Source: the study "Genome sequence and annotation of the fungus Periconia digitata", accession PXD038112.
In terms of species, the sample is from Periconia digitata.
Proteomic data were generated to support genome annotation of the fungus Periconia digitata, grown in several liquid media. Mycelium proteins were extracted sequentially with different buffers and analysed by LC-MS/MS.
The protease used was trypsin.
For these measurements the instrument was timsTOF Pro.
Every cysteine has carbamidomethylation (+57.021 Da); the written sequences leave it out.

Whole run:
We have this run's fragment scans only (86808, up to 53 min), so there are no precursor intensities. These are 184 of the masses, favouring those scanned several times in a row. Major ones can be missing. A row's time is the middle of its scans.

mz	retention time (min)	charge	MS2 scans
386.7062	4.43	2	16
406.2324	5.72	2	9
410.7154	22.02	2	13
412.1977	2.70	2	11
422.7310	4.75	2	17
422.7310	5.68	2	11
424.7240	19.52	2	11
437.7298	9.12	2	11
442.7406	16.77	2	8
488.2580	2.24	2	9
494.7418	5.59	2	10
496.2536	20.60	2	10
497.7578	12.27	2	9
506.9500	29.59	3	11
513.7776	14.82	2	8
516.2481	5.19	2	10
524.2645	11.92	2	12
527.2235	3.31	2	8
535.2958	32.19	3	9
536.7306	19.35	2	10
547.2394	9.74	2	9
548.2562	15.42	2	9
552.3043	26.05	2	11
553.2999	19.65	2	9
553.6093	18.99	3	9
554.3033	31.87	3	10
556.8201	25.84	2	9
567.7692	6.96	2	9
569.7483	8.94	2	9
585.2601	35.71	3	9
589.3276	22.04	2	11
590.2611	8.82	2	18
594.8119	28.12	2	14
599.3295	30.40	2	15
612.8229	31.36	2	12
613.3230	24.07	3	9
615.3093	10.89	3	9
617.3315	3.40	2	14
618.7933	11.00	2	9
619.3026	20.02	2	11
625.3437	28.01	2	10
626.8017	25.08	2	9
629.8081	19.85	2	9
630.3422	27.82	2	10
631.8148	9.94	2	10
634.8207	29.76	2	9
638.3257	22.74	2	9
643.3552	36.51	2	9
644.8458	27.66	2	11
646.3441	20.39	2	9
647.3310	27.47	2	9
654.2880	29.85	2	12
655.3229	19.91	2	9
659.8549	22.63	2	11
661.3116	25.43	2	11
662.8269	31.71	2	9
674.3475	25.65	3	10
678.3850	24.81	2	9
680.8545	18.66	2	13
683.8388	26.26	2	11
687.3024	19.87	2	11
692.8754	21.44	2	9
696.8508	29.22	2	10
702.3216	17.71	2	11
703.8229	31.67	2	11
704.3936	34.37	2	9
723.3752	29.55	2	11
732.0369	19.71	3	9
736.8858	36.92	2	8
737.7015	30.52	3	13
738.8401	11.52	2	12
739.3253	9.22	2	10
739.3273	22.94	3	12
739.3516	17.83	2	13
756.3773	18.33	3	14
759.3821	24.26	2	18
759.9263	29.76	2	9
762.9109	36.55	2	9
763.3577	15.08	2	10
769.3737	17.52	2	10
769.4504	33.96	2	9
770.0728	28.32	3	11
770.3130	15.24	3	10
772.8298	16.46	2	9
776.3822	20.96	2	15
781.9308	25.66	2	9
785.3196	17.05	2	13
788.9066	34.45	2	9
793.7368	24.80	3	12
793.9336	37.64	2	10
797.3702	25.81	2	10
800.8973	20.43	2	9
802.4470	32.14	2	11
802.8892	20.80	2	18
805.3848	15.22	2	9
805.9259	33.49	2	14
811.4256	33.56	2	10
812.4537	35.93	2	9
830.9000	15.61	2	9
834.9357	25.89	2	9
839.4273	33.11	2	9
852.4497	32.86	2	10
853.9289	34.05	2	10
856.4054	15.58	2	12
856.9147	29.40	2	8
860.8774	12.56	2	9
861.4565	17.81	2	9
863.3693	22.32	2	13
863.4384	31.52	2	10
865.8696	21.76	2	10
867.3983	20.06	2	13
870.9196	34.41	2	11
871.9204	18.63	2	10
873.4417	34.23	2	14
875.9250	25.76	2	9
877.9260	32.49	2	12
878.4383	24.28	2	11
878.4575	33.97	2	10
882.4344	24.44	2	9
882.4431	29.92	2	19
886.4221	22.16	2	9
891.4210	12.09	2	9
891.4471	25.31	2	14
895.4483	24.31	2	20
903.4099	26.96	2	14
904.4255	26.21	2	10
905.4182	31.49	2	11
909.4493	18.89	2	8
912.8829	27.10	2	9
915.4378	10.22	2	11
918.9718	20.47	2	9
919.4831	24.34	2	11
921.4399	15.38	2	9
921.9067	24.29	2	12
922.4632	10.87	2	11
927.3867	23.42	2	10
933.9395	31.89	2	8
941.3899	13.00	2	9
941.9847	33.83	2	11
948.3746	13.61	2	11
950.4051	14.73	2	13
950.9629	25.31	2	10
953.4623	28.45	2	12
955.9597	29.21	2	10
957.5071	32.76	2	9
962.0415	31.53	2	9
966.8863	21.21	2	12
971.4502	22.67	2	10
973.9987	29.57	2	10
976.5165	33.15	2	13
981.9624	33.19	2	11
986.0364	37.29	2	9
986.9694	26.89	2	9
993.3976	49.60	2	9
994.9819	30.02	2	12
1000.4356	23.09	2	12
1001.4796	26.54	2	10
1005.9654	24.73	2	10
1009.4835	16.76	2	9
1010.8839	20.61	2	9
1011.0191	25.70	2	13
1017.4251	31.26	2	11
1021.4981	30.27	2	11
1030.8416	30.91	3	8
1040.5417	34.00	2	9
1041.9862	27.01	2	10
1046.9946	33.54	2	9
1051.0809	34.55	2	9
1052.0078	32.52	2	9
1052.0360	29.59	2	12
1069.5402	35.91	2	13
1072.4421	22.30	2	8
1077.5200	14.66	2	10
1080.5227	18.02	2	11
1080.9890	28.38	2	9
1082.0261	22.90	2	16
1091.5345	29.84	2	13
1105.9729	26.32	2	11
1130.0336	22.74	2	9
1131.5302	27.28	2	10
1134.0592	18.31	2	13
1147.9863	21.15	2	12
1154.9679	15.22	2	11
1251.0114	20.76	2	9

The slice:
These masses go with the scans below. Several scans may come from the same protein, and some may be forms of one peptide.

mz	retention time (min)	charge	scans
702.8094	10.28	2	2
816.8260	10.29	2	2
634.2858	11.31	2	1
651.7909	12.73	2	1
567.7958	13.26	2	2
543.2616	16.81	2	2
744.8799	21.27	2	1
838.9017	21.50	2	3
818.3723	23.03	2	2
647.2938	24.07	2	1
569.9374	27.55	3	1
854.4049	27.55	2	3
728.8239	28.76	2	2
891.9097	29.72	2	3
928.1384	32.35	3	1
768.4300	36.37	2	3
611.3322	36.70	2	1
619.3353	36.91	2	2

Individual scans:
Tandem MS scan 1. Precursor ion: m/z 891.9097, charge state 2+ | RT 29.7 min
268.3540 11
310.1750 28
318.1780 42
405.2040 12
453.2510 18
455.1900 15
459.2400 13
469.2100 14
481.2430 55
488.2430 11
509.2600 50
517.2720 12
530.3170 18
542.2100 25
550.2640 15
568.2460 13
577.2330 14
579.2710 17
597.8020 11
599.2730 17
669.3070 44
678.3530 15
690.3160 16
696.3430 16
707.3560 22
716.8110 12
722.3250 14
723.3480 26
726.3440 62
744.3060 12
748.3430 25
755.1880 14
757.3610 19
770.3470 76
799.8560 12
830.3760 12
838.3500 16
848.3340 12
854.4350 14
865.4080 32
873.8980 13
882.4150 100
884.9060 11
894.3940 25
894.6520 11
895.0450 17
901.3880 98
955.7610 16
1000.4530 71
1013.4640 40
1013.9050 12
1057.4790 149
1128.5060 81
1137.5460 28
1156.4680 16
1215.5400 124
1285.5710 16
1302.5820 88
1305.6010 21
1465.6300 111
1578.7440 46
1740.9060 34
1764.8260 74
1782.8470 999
Call: FGIYSSAGVMTCAQYK
Certainty: near certain, 99%
Protein: Alpha-galactosidase (PDIGIT_LOCUS11921, A0A9W4UPK4)
Fragment matches:
  310.1750 y2
  669.3070 y5
  770.3470 y6
  901.3880 y7
  1000.4530 y8
  1057.4790 y9
  1128.5060 y10
  1215.5400 y11
  1302.5820 y12
  1465.6300 y13
  1578.7440 y14
  318.1780 b3
  481.2430 b4
  726.3440 b7
  1013.4640 b10
  599.2730 y11-H2O 2+
  1285.5710 y12-NH3
  550.2640 b5-H2O
  453.2510 a4

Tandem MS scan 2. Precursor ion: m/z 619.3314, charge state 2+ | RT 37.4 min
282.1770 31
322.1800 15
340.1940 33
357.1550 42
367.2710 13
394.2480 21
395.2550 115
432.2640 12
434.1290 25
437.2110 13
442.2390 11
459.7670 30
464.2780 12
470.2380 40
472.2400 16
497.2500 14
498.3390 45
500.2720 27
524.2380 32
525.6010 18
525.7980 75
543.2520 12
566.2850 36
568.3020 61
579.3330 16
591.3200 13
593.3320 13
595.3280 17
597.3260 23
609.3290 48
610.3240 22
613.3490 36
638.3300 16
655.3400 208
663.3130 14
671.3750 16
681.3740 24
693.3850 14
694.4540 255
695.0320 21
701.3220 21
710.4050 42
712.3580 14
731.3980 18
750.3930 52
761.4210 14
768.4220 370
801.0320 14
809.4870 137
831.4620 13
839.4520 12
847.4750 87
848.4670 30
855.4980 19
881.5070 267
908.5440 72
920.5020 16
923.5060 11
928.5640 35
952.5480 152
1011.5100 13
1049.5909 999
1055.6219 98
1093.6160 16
Call: GMPALISDIHAL
Certainty: near certain, 99%
Protein: Alpha-galactosidase (PDIGIT_LOCUS11921, A0A9W4UPK4)
Fragment matches:
  340.1940 y3
  568.3020 y5
  655.3400 y6
  768.4220 y7
  881.5070 y8
  952.5480 y9
  1049.5909 y10
  357.1550 b4
  470.2380 b5
  610.3240 precursor-H2O 2+
  282.1770 internal PAL
  437.2110 internal DIHA

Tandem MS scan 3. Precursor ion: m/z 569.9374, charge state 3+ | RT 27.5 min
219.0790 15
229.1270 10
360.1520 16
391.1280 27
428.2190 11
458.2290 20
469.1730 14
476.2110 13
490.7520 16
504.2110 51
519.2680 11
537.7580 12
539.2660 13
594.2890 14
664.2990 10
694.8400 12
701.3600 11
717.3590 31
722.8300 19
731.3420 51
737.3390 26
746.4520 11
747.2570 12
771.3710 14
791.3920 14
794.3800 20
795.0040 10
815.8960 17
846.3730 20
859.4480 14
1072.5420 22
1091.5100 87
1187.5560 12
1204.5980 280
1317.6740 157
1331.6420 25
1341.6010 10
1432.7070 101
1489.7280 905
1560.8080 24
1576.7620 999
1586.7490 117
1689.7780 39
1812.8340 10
Call: MSGDIIDTFNRPDAR
Certainty: near certain, 99%
Protein: Alpha-galactosidase (PDIGIT_LOCUS11921, A0A9W4UPK4)
Fragment matches:
  458.2290 y4
  1091.5100 y9
  1204.5980 y10
  1317.6740 y11
  1432.7070 y12
  1489.7280 y13
  1576.7620 y14
  219.0790 b2
  391.1280 b4
  504.2110 b5
  229.1270 y2-NH3
  537.7580 y9-NH3 2+
  1187.5560 y10-NH3
  594.2890 y10-NH3 2+
  722.8300 b13-H2O 2+
  476.2110 a5

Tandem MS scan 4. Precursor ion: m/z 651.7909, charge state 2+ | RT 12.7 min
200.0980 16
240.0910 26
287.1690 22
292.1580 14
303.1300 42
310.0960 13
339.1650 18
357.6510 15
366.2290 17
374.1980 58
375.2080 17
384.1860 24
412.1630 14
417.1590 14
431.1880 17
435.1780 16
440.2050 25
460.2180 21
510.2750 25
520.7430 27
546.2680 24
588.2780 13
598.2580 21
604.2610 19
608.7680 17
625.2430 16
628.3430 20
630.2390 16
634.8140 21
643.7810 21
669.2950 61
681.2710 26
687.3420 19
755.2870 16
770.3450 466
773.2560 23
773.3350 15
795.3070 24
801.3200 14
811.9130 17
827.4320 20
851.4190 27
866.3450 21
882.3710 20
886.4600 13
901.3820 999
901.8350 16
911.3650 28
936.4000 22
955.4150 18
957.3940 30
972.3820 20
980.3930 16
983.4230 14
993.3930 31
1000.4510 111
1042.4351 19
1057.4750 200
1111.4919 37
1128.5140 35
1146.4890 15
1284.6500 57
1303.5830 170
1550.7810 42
Against scan 1, this peptide measures about 480.24 Da lighter. Recurring here: that scan's y5, y6, y7, y8, y9 and y10.
Call: SSAGVMTCAQYK
Certainty: near certain, 99%
Protein: Alpha-galactosidase (PDIGIT_LOCUS11921, A0A9W4UPK4)
Fragment matches:
  669.2950 y5
  770.3450 y6
  901.3820 y7
  1000.4510 y8
  1057.4750 y9
  1128.5140 y10
  303.1300 b4
  993.3930 b10
  983.4230 y8-NH3
  1111.4919 y10-NH3
  384.1860 b5-H2O

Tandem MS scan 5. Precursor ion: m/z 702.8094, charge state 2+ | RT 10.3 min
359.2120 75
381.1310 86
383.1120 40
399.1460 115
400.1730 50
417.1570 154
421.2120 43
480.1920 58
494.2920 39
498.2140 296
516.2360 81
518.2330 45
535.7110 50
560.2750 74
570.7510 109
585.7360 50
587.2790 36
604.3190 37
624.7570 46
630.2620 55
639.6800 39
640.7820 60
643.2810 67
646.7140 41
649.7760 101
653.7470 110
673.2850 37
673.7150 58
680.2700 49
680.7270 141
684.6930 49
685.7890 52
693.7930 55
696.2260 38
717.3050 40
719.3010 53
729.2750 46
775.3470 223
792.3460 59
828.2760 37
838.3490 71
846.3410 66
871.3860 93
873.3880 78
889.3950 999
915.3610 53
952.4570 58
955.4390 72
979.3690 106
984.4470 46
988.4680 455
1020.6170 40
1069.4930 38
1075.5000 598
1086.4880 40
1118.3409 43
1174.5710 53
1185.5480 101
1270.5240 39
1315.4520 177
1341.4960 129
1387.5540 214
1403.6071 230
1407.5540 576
Call: DDVSVNSESNPNK
Certainty: near certain, 99%
Protein: RGS-domain-containing protein (PDIGIT_LOCUS11342, A0A9W4ULK9)
Fragment matches:
  775.3470 y7
  889.3950 y8
  988.4680 y9
  1075.5000 y10
  1174.5710 y11
  417.1570 b4
  516.2360 b5
  630.2620 b6
  717.3050 b7
  846.3410 b8
  871.3860 y8-H2O
  399.1460 b4-H2O
  498.2140 b5-H2O
  915.3610 b9-H2O

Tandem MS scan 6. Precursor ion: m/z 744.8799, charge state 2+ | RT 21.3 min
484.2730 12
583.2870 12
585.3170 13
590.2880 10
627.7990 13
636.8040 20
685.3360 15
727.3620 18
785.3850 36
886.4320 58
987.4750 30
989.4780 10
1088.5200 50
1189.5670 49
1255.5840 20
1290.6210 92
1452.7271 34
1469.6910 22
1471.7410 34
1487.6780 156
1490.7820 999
Call: VVTTTTTTTFSMAK
Certainty: near certain, 99%
Protein: RGS-domain-containing protein (PDIGIT_LOCUS11342, A0A9W4ULK9)
Fragment matches:
  583.2870 y5
  785.3850 y7
  886.4320 y8
  987.4750 y9
  1088.5200 y10
  1189.5670 y11
  1290.6210 y12
  636.8040 y12-H2O 2+
  484.2730 b5-H2O
  585.3170 b6-H2O

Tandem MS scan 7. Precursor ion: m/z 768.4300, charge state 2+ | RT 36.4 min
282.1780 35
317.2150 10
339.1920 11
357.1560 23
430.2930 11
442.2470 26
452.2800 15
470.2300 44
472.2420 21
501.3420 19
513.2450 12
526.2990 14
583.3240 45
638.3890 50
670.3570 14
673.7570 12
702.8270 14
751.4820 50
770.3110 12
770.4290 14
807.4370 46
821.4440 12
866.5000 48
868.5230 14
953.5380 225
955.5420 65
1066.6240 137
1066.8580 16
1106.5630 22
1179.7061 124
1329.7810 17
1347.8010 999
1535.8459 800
Against scan 2, the neutral mass is about 298.20 Da heavier. Shared peaks include that scan's b4. Shifted by that mass: that scan's y3 to 638.3890 (y6 here), y5 to 866.5000 (y8 here), y6 to 953.5380 (y9 here), y7 to 1066.6240 (y10 here), y8 to 1179.7061 (y11 here).
Call: GMPALISDIHALGLK
Certainty: near certain, 99%
Protein: Alpha-galactosidase (PDIGIT_LOCUS11921, A0A9W4UPK4)
Fragment matches:
  317.2150 y3
  501.3420 y5
  638.3890 y6
  751.4820 y7
  866.5000 y8
  953.5380 y9
  1066.6240 y10
  1179.7061 y11
  1347.8010 y13
  357.1560 b4
  583.3240 b6
  670.3570 b7
  1106.5630 b11
  1329.7810 y13-H2O
  282.1780 internal PAL

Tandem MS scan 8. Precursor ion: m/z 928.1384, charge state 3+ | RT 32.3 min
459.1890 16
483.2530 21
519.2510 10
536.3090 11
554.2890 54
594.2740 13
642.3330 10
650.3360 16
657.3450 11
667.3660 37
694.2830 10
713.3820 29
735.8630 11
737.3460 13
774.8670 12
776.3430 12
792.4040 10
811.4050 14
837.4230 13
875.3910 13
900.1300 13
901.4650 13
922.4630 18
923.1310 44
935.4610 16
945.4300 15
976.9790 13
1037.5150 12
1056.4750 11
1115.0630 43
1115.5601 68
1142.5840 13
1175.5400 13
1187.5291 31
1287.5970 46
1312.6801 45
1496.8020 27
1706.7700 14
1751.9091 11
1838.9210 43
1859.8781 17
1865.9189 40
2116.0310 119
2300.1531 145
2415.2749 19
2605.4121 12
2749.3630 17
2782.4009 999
Call: SPANLAIYSNPAILAVNQDTSTSAAHR
Certainty: very likely, 90%
Protein: Alpha-galactosidase (PDIGIT_LOCUS11921, A0A9W4UPK4)
Fragment matches:
  642.3330 y6
  945.4300 y9
  1187.5291 y11
  594.2740 y11 2+
  735.8630 y14 2+
  792.4040 y15 2+
  1751.9091 y17
  1865.9189 y18
  976.9790 y19 2+
  2116.0310 y20
  1115.0630 y21 2+
  2300.1531 y22
  483.2530 b5
  554.2890 b6
  667.3660 b7
  1312.6801 b13
  1496.8020 b15
  1056.4750 y10-NH3
  922.4630 precursor-NH3 3+
  2782.4009 precursor
  1115.5601 y21 2+ iso1

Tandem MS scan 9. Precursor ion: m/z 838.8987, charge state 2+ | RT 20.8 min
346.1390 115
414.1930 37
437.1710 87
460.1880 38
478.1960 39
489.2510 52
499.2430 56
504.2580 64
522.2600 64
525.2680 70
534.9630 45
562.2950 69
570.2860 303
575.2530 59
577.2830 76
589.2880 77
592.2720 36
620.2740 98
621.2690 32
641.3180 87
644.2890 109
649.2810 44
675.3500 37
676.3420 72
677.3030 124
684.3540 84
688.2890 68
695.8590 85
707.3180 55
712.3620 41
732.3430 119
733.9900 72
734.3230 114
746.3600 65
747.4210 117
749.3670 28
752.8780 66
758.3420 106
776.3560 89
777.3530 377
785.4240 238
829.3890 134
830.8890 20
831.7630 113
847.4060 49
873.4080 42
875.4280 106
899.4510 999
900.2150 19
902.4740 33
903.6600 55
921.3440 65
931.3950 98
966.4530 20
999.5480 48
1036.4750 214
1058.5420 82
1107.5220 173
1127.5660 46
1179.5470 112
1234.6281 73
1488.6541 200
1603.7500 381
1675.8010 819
Call: GLDAAAAAAYGTPNGNSR
Certainty: toss-up, 45%
Protein: RGS-domain-containing protein (PDIGIT_LOCUS11342, A0A9W4ULK9), if the peptide is right
Fragment matches:
  1036.4750 y10
  1107.5220 y11
  499.2430 b6
  570.2860 b7
  641.3180 b8
  712.3620 b9
  875.4280 b10
  1488.6541 y16-H2O

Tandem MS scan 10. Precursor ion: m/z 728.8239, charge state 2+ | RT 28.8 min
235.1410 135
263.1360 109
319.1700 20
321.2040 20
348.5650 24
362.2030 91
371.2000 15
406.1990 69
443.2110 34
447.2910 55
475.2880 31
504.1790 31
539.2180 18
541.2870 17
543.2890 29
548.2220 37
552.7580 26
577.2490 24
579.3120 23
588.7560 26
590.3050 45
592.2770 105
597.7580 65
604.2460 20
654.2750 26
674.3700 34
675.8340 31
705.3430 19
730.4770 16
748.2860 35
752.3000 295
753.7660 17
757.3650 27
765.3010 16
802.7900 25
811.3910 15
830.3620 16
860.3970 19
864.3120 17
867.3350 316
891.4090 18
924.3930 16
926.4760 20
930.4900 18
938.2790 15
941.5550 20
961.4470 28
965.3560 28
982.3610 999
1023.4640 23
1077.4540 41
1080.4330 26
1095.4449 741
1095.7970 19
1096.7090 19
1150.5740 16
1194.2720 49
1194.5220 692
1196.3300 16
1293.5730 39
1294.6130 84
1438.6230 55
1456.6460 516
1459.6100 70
Call: YVVLDDCWSSGR
Certainty: near certain, 99%
Protein: Alpha-galactosidase (PDIGIT_LOCUS11921, A0A9W4UPK4)
Fragment matches:
  319.1700 y3
  406.1990 y4
  592.2770 y5
  752.3000 y6
  867.3350 y7
  982.3610 y8
  1095.4449 y9
  548.2220 y9 2+
  1194.5220 y10
  597.7580 y10 2+
  1293.5730 y11
  263.1360 b2
  362.2030 b3
  475.2880 b4
  590.3050 b5
  705.3430 b6
  539.2180 y9-H2O 2+
  588.7560 y10-H2O 2+
  235.1410 a2
  447.2910 a4
  1456.6460 precursor
  443.2110 internal VLDD

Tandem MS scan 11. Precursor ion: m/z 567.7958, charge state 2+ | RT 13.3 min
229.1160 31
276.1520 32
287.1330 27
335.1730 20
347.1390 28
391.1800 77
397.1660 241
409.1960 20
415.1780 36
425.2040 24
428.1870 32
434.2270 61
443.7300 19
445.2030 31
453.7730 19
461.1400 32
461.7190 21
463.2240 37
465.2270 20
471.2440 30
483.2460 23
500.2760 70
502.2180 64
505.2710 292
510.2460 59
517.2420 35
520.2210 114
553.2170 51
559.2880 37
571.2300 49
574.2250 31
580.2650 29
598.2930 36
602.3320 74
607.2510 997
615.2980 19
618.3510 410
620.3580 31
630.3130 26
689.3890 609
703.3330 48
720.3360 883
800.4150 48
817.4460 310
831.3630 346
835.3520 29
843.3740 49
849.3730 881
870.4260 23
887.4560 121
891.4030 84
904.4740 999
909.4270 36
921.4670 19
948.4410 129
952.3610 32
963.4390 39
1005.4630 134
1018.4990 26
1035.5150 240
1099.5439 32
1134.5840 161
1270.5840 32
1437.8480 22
Call: VMSQALATTGR
Certainty: near certain, 99%
Protein: Alpha-galactosidase (PDIGIT_LOCUS11921, A0A9W4UPK4)
Fragment matches:
  434.2270 y4
  505.2710 y5
  618.3510 y6
  689.3890 y7
  817.4460 y8
  904.4740 y9
  1035.5150 y10
  517.2420 b5
  800.4150 y8-NH3
  887.4560 y9-NH3
  1018.4990 y10-NH3
  428.1870 b4-H2O
  559.2880 precursor-NH3 2+
  1134.5840 precursor
  287.1330 internal SQA

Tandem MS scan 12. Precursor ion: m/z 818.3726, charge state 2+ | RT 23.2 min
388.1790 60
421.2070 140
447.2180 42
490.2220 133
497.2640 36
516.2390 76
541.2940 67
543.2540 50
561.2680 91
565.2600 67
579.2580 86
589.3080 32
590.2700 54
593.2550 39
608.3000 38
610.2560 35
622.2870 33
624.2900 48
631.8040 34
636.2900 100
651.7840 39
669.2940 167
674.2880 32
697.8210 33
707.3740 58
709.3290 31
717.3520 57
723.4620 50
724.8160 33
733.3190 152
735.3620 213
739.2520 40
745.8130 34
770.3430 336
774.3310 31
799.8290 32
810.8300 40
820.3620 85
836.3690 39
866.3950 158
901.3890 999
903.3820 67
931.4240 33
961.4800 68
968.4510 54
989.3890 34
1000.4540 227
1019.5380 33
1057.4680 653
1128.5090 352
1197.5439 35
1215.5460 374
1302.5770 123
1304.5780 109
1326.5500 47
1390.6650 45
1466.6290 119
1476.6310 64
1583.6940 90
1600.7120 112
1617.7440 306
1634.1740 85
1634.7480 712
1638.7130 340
Compared with scan 1, the neutral mass is about 147.07 Da lighter. Shared peaks include scan 1's y5, y6, y7, y8, y9, y10, y11 and y12. Shifted by that mass: that scan's b10 to 866.3950 (b9 here).
Call: GIYSSAGVMTCAQYK
Certainty: near certain, 99%
Protein: Alpha-galactosidase (PDIGIT_LOCUS11921, A0A9W4UPK4)
Fragment matches:
  669.2940 y5
  770.3430 y6
  901.3890 y7
  1000.4540 y8
  1057.4680 y9
  1128.5090 y10
  1215.5460 y11
  1302.5770 y12
  651.7840 y12 2+
  733.3190 y13 2+
  421.2070 b4
  636.2900 b7
  735.3620 b8
  866.3950 b9
  1326.5500 b13
  1197.5439 y11-H2O
  724.8160 y13-NH3 2+
  490.2220 b5-H2O
  561.2680 b6-H2O
  717.3520 b8-H2O
  608.3000 a7

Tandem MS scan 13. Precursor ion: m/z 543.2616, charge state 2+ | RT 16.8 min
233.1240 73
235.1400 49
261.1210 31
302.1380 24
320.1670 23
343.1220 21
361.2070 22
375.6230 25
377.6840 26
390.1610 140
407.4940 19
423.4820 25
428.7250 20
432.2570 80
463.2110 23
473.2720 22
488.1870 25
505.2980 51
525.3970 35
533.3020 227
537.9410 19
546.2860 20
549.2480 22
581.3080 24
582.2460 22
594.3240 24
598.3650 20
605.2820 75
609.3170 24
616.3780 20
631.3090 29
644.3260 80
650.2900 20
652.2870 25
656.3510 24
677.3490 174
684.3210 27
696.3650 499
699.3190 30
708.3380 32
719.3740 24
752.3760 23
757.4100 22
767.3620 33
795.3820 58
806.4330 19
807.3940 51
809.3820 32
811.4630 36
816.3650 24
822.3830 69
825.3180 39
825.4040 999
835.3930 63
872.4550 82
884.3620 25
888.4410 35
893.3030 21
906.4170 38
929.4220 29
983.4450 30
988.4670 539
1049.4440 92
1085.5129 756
Call: PYEYTLSGR
Certainty: near certain, 99%
Protein: RGS-domain-containing protein (PDIGIT_LOCUS11342, A0A9W4ULK9)
Fragment matches:
  432.2570 y4
  533.3020 y5
  696.3650 y6
  825.4040 y7
  988.4670 y8
  261.1210 b2
  390.1610 b3
  767.3620 b6
  807.3940 y7-H2O
  233.1240 a2
  1085.5129 precursor

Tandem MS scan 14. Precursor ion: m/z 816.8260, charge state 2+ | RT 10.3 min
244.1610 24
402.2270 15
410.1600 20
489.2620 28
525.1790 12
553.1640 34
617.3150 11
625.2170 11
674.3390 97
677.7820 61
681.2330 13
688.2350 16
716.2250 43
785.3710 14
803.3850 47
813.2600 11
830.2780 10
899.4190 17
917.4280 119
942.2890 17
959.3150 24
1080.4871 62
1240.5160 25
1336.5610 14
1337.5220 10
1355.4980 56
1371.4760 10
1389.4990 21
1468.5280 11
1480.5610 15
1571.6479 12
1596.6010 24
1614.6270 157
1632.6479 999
Call: YDNCYNEGQSGTPK
Certainty: near certain, 99%
Protein: Alpha-galactosidase (PDIGIT_LOCUS11921, A0A9W4UPK4)
Fragment matches:
  244.1610 y2
  402.2270 y4
  489.2620 y5
  617.3150 y6
  674.3390 y7
  803.3850 y8
  917.4280 y9
  1080.4871 y10
  1240.5160 y11
  677.7820 y12 2+
  553.1640 b4
  716.2250 b5
  830.2780 b6
  959.3150 b7
  1389.4990 b12
  785.3710 y8-H2O
  899.4190 y9-H2O
  1336.5610 y12-H2O
  1337.5220 y12-NH3
  813.2600 b6-NH3
  942.2890 b7-NH3
  1371.4760 b12-H2O
  1468.5280 b13-H2O
  688.2350 a5
  1632.6479 precursor

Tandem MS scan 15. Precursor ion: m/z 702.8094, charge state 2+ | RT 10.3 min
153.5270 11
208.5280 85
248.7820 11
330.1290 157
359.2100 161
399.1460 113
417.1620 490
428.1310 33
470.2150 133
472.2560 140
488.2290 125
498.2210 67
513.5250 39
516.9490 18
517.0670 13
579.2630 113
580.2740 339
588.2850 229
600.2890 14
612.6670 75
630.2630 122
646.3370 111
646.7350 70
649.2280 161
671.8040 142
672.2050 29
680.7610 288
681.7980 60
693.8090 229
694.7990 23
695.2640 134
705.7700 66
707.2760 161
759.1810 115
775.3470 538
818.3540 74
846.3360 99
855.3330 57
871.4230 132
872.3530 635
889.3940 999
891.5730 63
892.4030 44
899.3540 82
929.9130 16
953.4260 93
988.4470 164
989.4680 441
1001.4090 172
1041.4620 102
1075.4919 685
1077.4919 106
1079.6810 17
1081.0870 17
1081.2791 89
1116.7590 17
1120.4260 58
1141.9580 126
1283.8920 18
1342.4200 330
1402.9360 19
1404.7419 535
Same precursor as scan 5 and at about the same time. Recurring here: that scan's b4, b6, b8, y7, y8, y9 and y10.
Call: DDVSVNSESNPNK
Certainty: near certain, 99%
Protein: RGS-domain-containing protein (PDIGIT_LOCUS11342, A0A9W4ULK9)
Fragment matches:
  472.2560 y4
  775.3470 y7
  889.3940 y8
  988.4470 y9
  1075.4919 y10
  330.1290 b3
  417.1620 b4
  630.2630 b6
  846.3360 b8
  872.3530 y8-NH3
  579.2630 y11-NH3 2+
  399.1460 b4-H2O
  498.2210 b5-H2O
  693.8090 precursor-H2O 2+

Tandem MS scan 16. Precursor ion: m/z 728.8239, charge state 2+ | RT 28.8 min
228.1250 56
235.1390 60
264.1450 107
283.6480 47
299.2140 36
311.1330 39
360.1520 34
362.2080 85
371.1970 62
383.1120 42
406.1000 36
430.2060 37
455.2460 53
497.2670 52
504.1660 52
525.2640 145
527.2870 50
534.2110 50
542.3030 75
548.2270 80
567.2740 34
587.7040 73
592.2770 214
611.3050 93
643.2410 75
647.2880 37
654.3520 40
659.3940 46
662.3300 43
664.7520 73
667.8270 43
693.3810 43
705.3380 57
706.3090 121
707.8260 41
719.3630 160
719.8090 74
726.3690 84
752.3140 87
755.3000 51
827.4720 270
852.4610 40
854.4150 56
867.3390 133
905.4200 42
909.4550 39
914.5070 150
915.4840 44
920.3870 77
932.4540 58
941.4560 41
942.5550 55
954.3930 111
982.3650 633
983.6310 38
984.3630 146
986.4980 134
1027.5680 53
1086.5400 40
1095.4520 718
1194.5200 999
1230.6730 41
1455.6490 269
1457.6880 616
The same precursor as scan 10 and at about the same time. Recurring here: that scan's b6, y5, y6, y7, y8, y9, y9 2+ and y10.
Call: YVVLDDCWSSGR
Certainty: near certain, 99%
Protein: Alpha-galactosidase (PDIGIT_LOCUS11921, A0A9W4UPK4)
Fragment matches:
  592.2770 y5
  752.3140 y6
  867.3390 y7
  982.3650 y8
  1095.4520 y9
  548.2270 y9 2+
  1194.5200 y10
  647.2880 y11 2+
  362.2080 b3
  705.3380 b6

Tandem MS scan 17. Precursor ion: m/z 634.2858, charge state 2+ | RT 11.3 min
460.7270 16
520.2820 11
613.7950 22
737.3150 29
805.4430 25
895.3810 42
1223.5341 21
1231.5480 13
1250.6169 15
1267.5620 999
Call: MTDDERPFTR
Certainty: very likely, 90%
Protein: RGS-domain-containing protein (PDIGIT_LOCUS11342, A0A9W4ULK9)
Fragment matches:
  520.2820 y4
  805.4430 y6
  460.7270 y7 2+

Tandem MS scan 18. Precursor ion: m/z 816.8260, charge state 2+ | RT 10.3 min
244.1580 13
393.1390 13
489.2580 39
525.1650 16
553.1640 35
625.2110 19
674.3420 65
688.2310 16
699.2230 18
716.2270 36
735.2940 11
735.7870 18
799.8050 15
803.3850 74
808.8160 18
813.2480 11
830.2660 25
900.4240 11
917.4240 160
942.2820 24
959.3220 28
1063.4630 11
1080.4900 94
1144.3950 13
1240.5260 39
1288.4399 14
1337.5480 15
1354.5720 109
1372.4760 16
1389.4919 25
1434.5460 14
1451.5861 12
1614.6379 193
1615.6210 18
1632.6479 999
The same precursor as scan 14 and at about the same time. Recurring here: scan 14's b7, b12, y5, y7, y8, y9, y10 and y11.
Call: YDNCYNEGQSGTPK
Certainty: near certain, 99%
Protein: Alpha-galactosidase (PDIGIT_LOCUS11921, A0A9W4UPK4)
Fragment matches:
  489.2580 y5
  674.3420 y7
  803.3850 y8
  917.4240 y9
  1080.4900 y10
  1240.5260 y11
  1354.5720 y12
  735.2940 y13 2+
  393.1390 b3
  553.1640 b4
  716.2270 b5
  830.2660 b6
  959.3220 b7
  1144.3950 b9
  1288.4399 b11
  1389.4919 b12
  1063.4630 y10-NH3
  1337.5480 y12-NH3
  1451.5861 y13-H2O
  813.2480 b6-NH3
  942.2820 b7-NH3
  1372.4760 b12-NH3
  688.2310 a5
  1632.6479 precursor

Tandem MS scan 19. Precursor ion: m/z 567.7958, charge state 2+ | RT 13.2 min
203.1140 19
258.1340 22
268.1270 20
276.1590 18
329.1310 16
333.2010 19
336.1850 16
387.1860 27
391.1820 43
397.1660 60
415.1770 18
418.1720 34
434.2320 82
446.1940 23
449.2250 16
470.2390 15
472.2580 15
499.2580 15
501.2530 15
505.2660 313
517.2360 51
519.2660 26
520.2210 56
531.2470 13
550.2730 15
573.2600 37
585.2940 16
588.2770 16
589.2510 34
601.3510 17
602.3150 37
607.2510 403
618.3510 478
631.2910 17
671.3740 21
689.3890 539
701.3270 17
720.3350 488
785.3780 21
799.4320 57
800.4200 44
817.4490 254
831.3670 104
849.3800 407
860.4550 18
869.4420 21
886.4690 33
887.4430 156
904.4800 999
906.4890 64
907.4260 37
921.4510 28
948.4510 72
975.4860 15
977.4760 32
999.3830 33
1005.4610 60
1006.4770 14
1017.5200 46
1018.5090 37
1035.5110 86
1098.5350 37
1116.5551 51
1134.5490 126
Same precursor as scan 11 and at about the same time. The peaks in common include that scan's b5, y4, y5, y6, y7, y8, y9 and y10.
Call: VMSQALATTGR
Certainty: near certain, 99%
Protein: Alpha-galactosidase (PDIGIT_LOCUS11921, A0A9W4UPK4)
Fragment matches:
  434.2320 y4
  505.2660 y5
  618.3510 y6
  689.3890 y7
  817.4490 y8
  904.4800 y9
  1035.5110 y10
  446.1940 b4
  517.2360 b5
  671.3740 y7-H2O
  799.4320 y8-H2O
  800.4200 y8-NH3
  886.4690 y9-H2O
  887.4430 y9-NH3
  1017.5200 y10-H2O
  1018.5090 y10-NH3
  785.3780 b8-NH3
  418.1720 internal MSQA

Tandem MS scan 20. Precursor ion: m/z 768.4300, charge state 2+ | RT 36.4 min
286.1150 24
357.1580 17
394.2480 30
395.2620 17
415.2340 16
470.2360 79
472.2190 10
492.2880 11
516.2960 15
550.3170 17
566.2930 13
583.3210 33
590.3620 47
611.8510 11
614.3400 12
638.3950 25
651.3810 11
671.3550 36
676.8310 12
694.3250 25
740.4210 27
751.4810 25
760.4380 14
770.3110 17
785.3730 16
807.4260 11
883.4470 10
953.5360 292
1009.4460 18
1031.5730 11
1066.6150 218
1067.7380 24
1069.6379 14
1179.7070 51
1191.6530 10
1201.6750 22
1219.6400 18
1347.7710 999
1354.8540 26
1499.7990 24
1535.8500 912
The same precursor as scan 7 and at about the same time. Shared peaks include scan 7's b4, b6, y6, y7, y9, y10 and y11.
Call: GMPALISDIHALGLK
Certainty: very likely, 90%
Protein: Alpha-galactosidase (PDIGIT_LOCUS11921, A0A9W4UPK4)
Fragment matches:
  638.3950 y6
  751.4810 y7
  953.5360 y9
  1066.6150 y10
  1179.7070 y11
  590.3620 y11 2+
  1347.7710 y13
  286.1150 b3
  357.1580 b4
  470.2360 b5
  583.3210 b6
  785.3730 b8
  1219.6400 b12
  1191.6530 a12
  1535.8500 precursor
  395.2620 internal PALI

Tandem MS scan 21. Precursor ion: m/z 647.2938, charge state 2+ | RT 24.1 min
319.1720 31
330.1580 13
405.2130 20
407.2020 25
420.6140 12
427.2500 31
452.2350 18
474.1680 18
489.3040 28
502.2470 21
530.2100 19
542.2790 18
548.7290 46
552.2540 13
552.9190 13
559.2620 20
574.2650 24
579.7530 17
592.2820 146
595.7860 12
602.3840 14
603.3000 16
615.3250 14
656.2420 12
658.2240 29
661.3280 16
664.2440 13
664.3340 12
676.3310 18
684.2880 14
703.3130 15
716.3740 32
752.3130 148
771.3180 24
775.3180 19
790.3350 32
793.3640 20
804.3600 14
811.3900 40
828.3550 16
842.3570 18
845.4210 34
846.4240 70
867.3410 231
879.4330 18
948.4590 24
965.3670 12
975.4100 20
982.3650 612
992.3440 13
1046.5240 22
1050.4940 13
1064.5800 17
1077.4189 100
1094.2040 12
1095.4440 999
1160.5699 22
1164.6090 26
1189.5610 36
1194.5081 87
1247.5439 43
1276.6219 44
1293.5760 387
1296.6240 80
Compared with scan 10, this peptide measures about 163.06 Da lighter. Recurring here: that scan's y3, y5, y6, y7, y8, y9 and y10. Shifted by that mass: that scan's b5 to 427.2500 (b4 here), b6 to 542.2790 (b5 here).
Call: VVLDDCWSSGR
Certainty: near certain, 99%
Protein: Alpha-galactosidase (PDIGIT_LOCUS11921, A0A9W4UPK4)
Fragment matches:
  319.1720 y3
  592.2820 y5
  752.3130 y6
  867.3410 y7
  982.3650 y8
  1095.4440 y9
  1194.5081 y10
  427.2500 b4
  542.2790 b5
  975.4100 b8
  574.2650 y5-H2O
  1293.5760 precursor

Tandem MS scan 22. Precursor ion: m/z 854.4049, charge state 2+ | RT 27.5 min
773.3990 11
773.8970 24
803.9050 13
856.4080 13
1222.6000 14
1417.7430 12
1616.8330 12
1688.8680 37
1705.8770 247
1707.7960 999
Call: MSGDIIDTFNRPDAR
Certainty: toss-up, 60%
Protein: Alpha-galactosidase (PDIGIT_LOCUS11921, A0A9W4UPK4), if the peptide is right
Fragment matches: no ion series assigned

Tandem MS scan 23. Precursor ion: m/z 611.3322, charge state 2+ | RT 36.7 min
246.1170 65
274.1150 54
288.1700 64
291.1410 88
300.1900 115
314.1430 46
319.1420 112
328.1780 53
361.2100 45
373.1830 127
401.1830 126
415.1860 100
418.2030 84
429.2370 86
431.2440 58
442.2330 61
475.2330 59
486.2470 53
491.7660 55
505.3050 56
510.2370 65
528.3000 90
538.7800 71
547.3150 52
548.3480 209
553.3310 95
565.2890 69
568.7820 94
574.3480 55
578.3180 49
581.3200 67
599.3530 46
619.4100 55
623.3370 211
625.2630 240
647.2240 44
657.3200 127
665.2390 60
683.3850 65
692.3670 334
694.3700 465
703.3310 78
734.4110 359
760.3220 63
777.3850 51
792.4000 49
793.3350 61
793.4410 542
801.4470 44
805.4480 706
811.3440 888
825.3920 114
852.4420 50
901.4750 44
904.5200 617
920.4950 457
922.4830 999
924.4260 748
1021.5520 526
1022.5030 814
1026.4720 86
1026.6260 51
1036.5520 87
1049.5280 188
Call: SLVEVASLFEK
Certainty: near certain, 99%
Protein: RGS-domain-containing protein (PDIGIT_LOCUS11342, A0A9W4ULK9)
Fragment matches:
  623.3370 y5
  694.3700 y6
  793.4410 y7
  922.4830 y8
  1021.5520 y9
  300.1900 b3
  528.3000 b5

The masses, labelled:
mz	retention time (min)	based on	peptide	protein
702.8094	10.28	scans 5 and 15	DDVSVNSESNPNK	RGS-domain-containing protein (A0A9W4ULK9)
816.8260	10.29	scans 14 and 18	YDNCYNEGQSGTPK	Alpha-galactosidase (A0A9W4UPK4)
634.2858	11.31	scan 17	MTDDERPFTR	RGS-domain-containing protein (A0A9W4ULK9)
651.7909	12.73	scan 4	SSAGVMTCAQYK	Alpha-galactosidase (A0A9W4UPK4)
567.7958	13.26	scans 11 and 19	VMSQALATTGR	Alpha-galactosidase (A0A9W4UPK4)
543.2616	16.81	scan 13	PYEYTLSGR	RGS-domain-containing protein (A0A9W4ULK9)
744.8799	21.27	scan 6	VVTTTTTTTFSMAK	RGS-domain-containing protein (A0A9W4ULK9)
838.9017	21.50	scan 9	GLDAAAAAAYGTPNGNSR (only a guess)	RGS-domain-containing protein (A0A9W4ULK9), if the peptide is right
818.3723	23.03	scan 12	GIYSSAGVMTCAQYK	Alpha-galactosidase (A0A9W4UPK4)
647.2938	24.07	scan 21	VVLDDCWSSGR	Alpha-galactosidase (A0A9W4UPK4)
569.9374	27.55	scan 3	MSGDIIDTFNRPDAR	Alpha-galactosidase (A0A9W4UPK4)
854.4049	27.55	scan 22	MSGDIIDTFNRPDAR (uncertain)	Alpha-galactosidase (A0A9W4UPK4), if the peptide is right
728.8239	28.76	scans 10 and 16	YVVLDDCWSSGR	Alpha-galactosidase (A0A9W4UPK4)
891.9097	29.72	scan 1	FGIYSSAGVMTCAQYK	Alpha-galactosidase (A0A9W4UPK4)
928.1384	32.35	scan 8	SPANLAIYSNPAILAVNQDTSTSAAHR	Alpha-galactosidase (A0A9W4UPK4)
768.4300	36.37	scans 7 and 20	GMPALISDIHALGLK	Alpha-galactosidase (A0A9W4UPK4)
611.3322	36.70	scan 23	SLVEVASLFEK	RGS-domain-containing protein (A0A9W4ULK9)
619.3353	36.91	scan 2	GMPALISDIHAL	Alpha-galactosidase (A0A9W4UPK4)

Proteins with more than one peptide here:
- Scans 1, 2, 3, 4, 7, 8, 10, 11, 12, 14, 16, 18, 19, 20 and 21: 11 peptides of Alpha-galactosidase (PDIGIT_LOCUS11921, A0A9W4UPK4). These scans cover residues 72-83, 99-129, 152-165, 173-183, 210-224 and 303-329 of its 474 residues. Scan 22 may belong here too.
- Scans 5, 6, 13, 15, 17 and 23: 5 peptides of RGS-domain-containing protein (PDIGIT_LOCUS11342, A0A9W4ULK9). These scans cover residues 225-234, 292-305, 437-445, 512-524 and 642-652 of its 698 residues. Scan 9 may belong here too.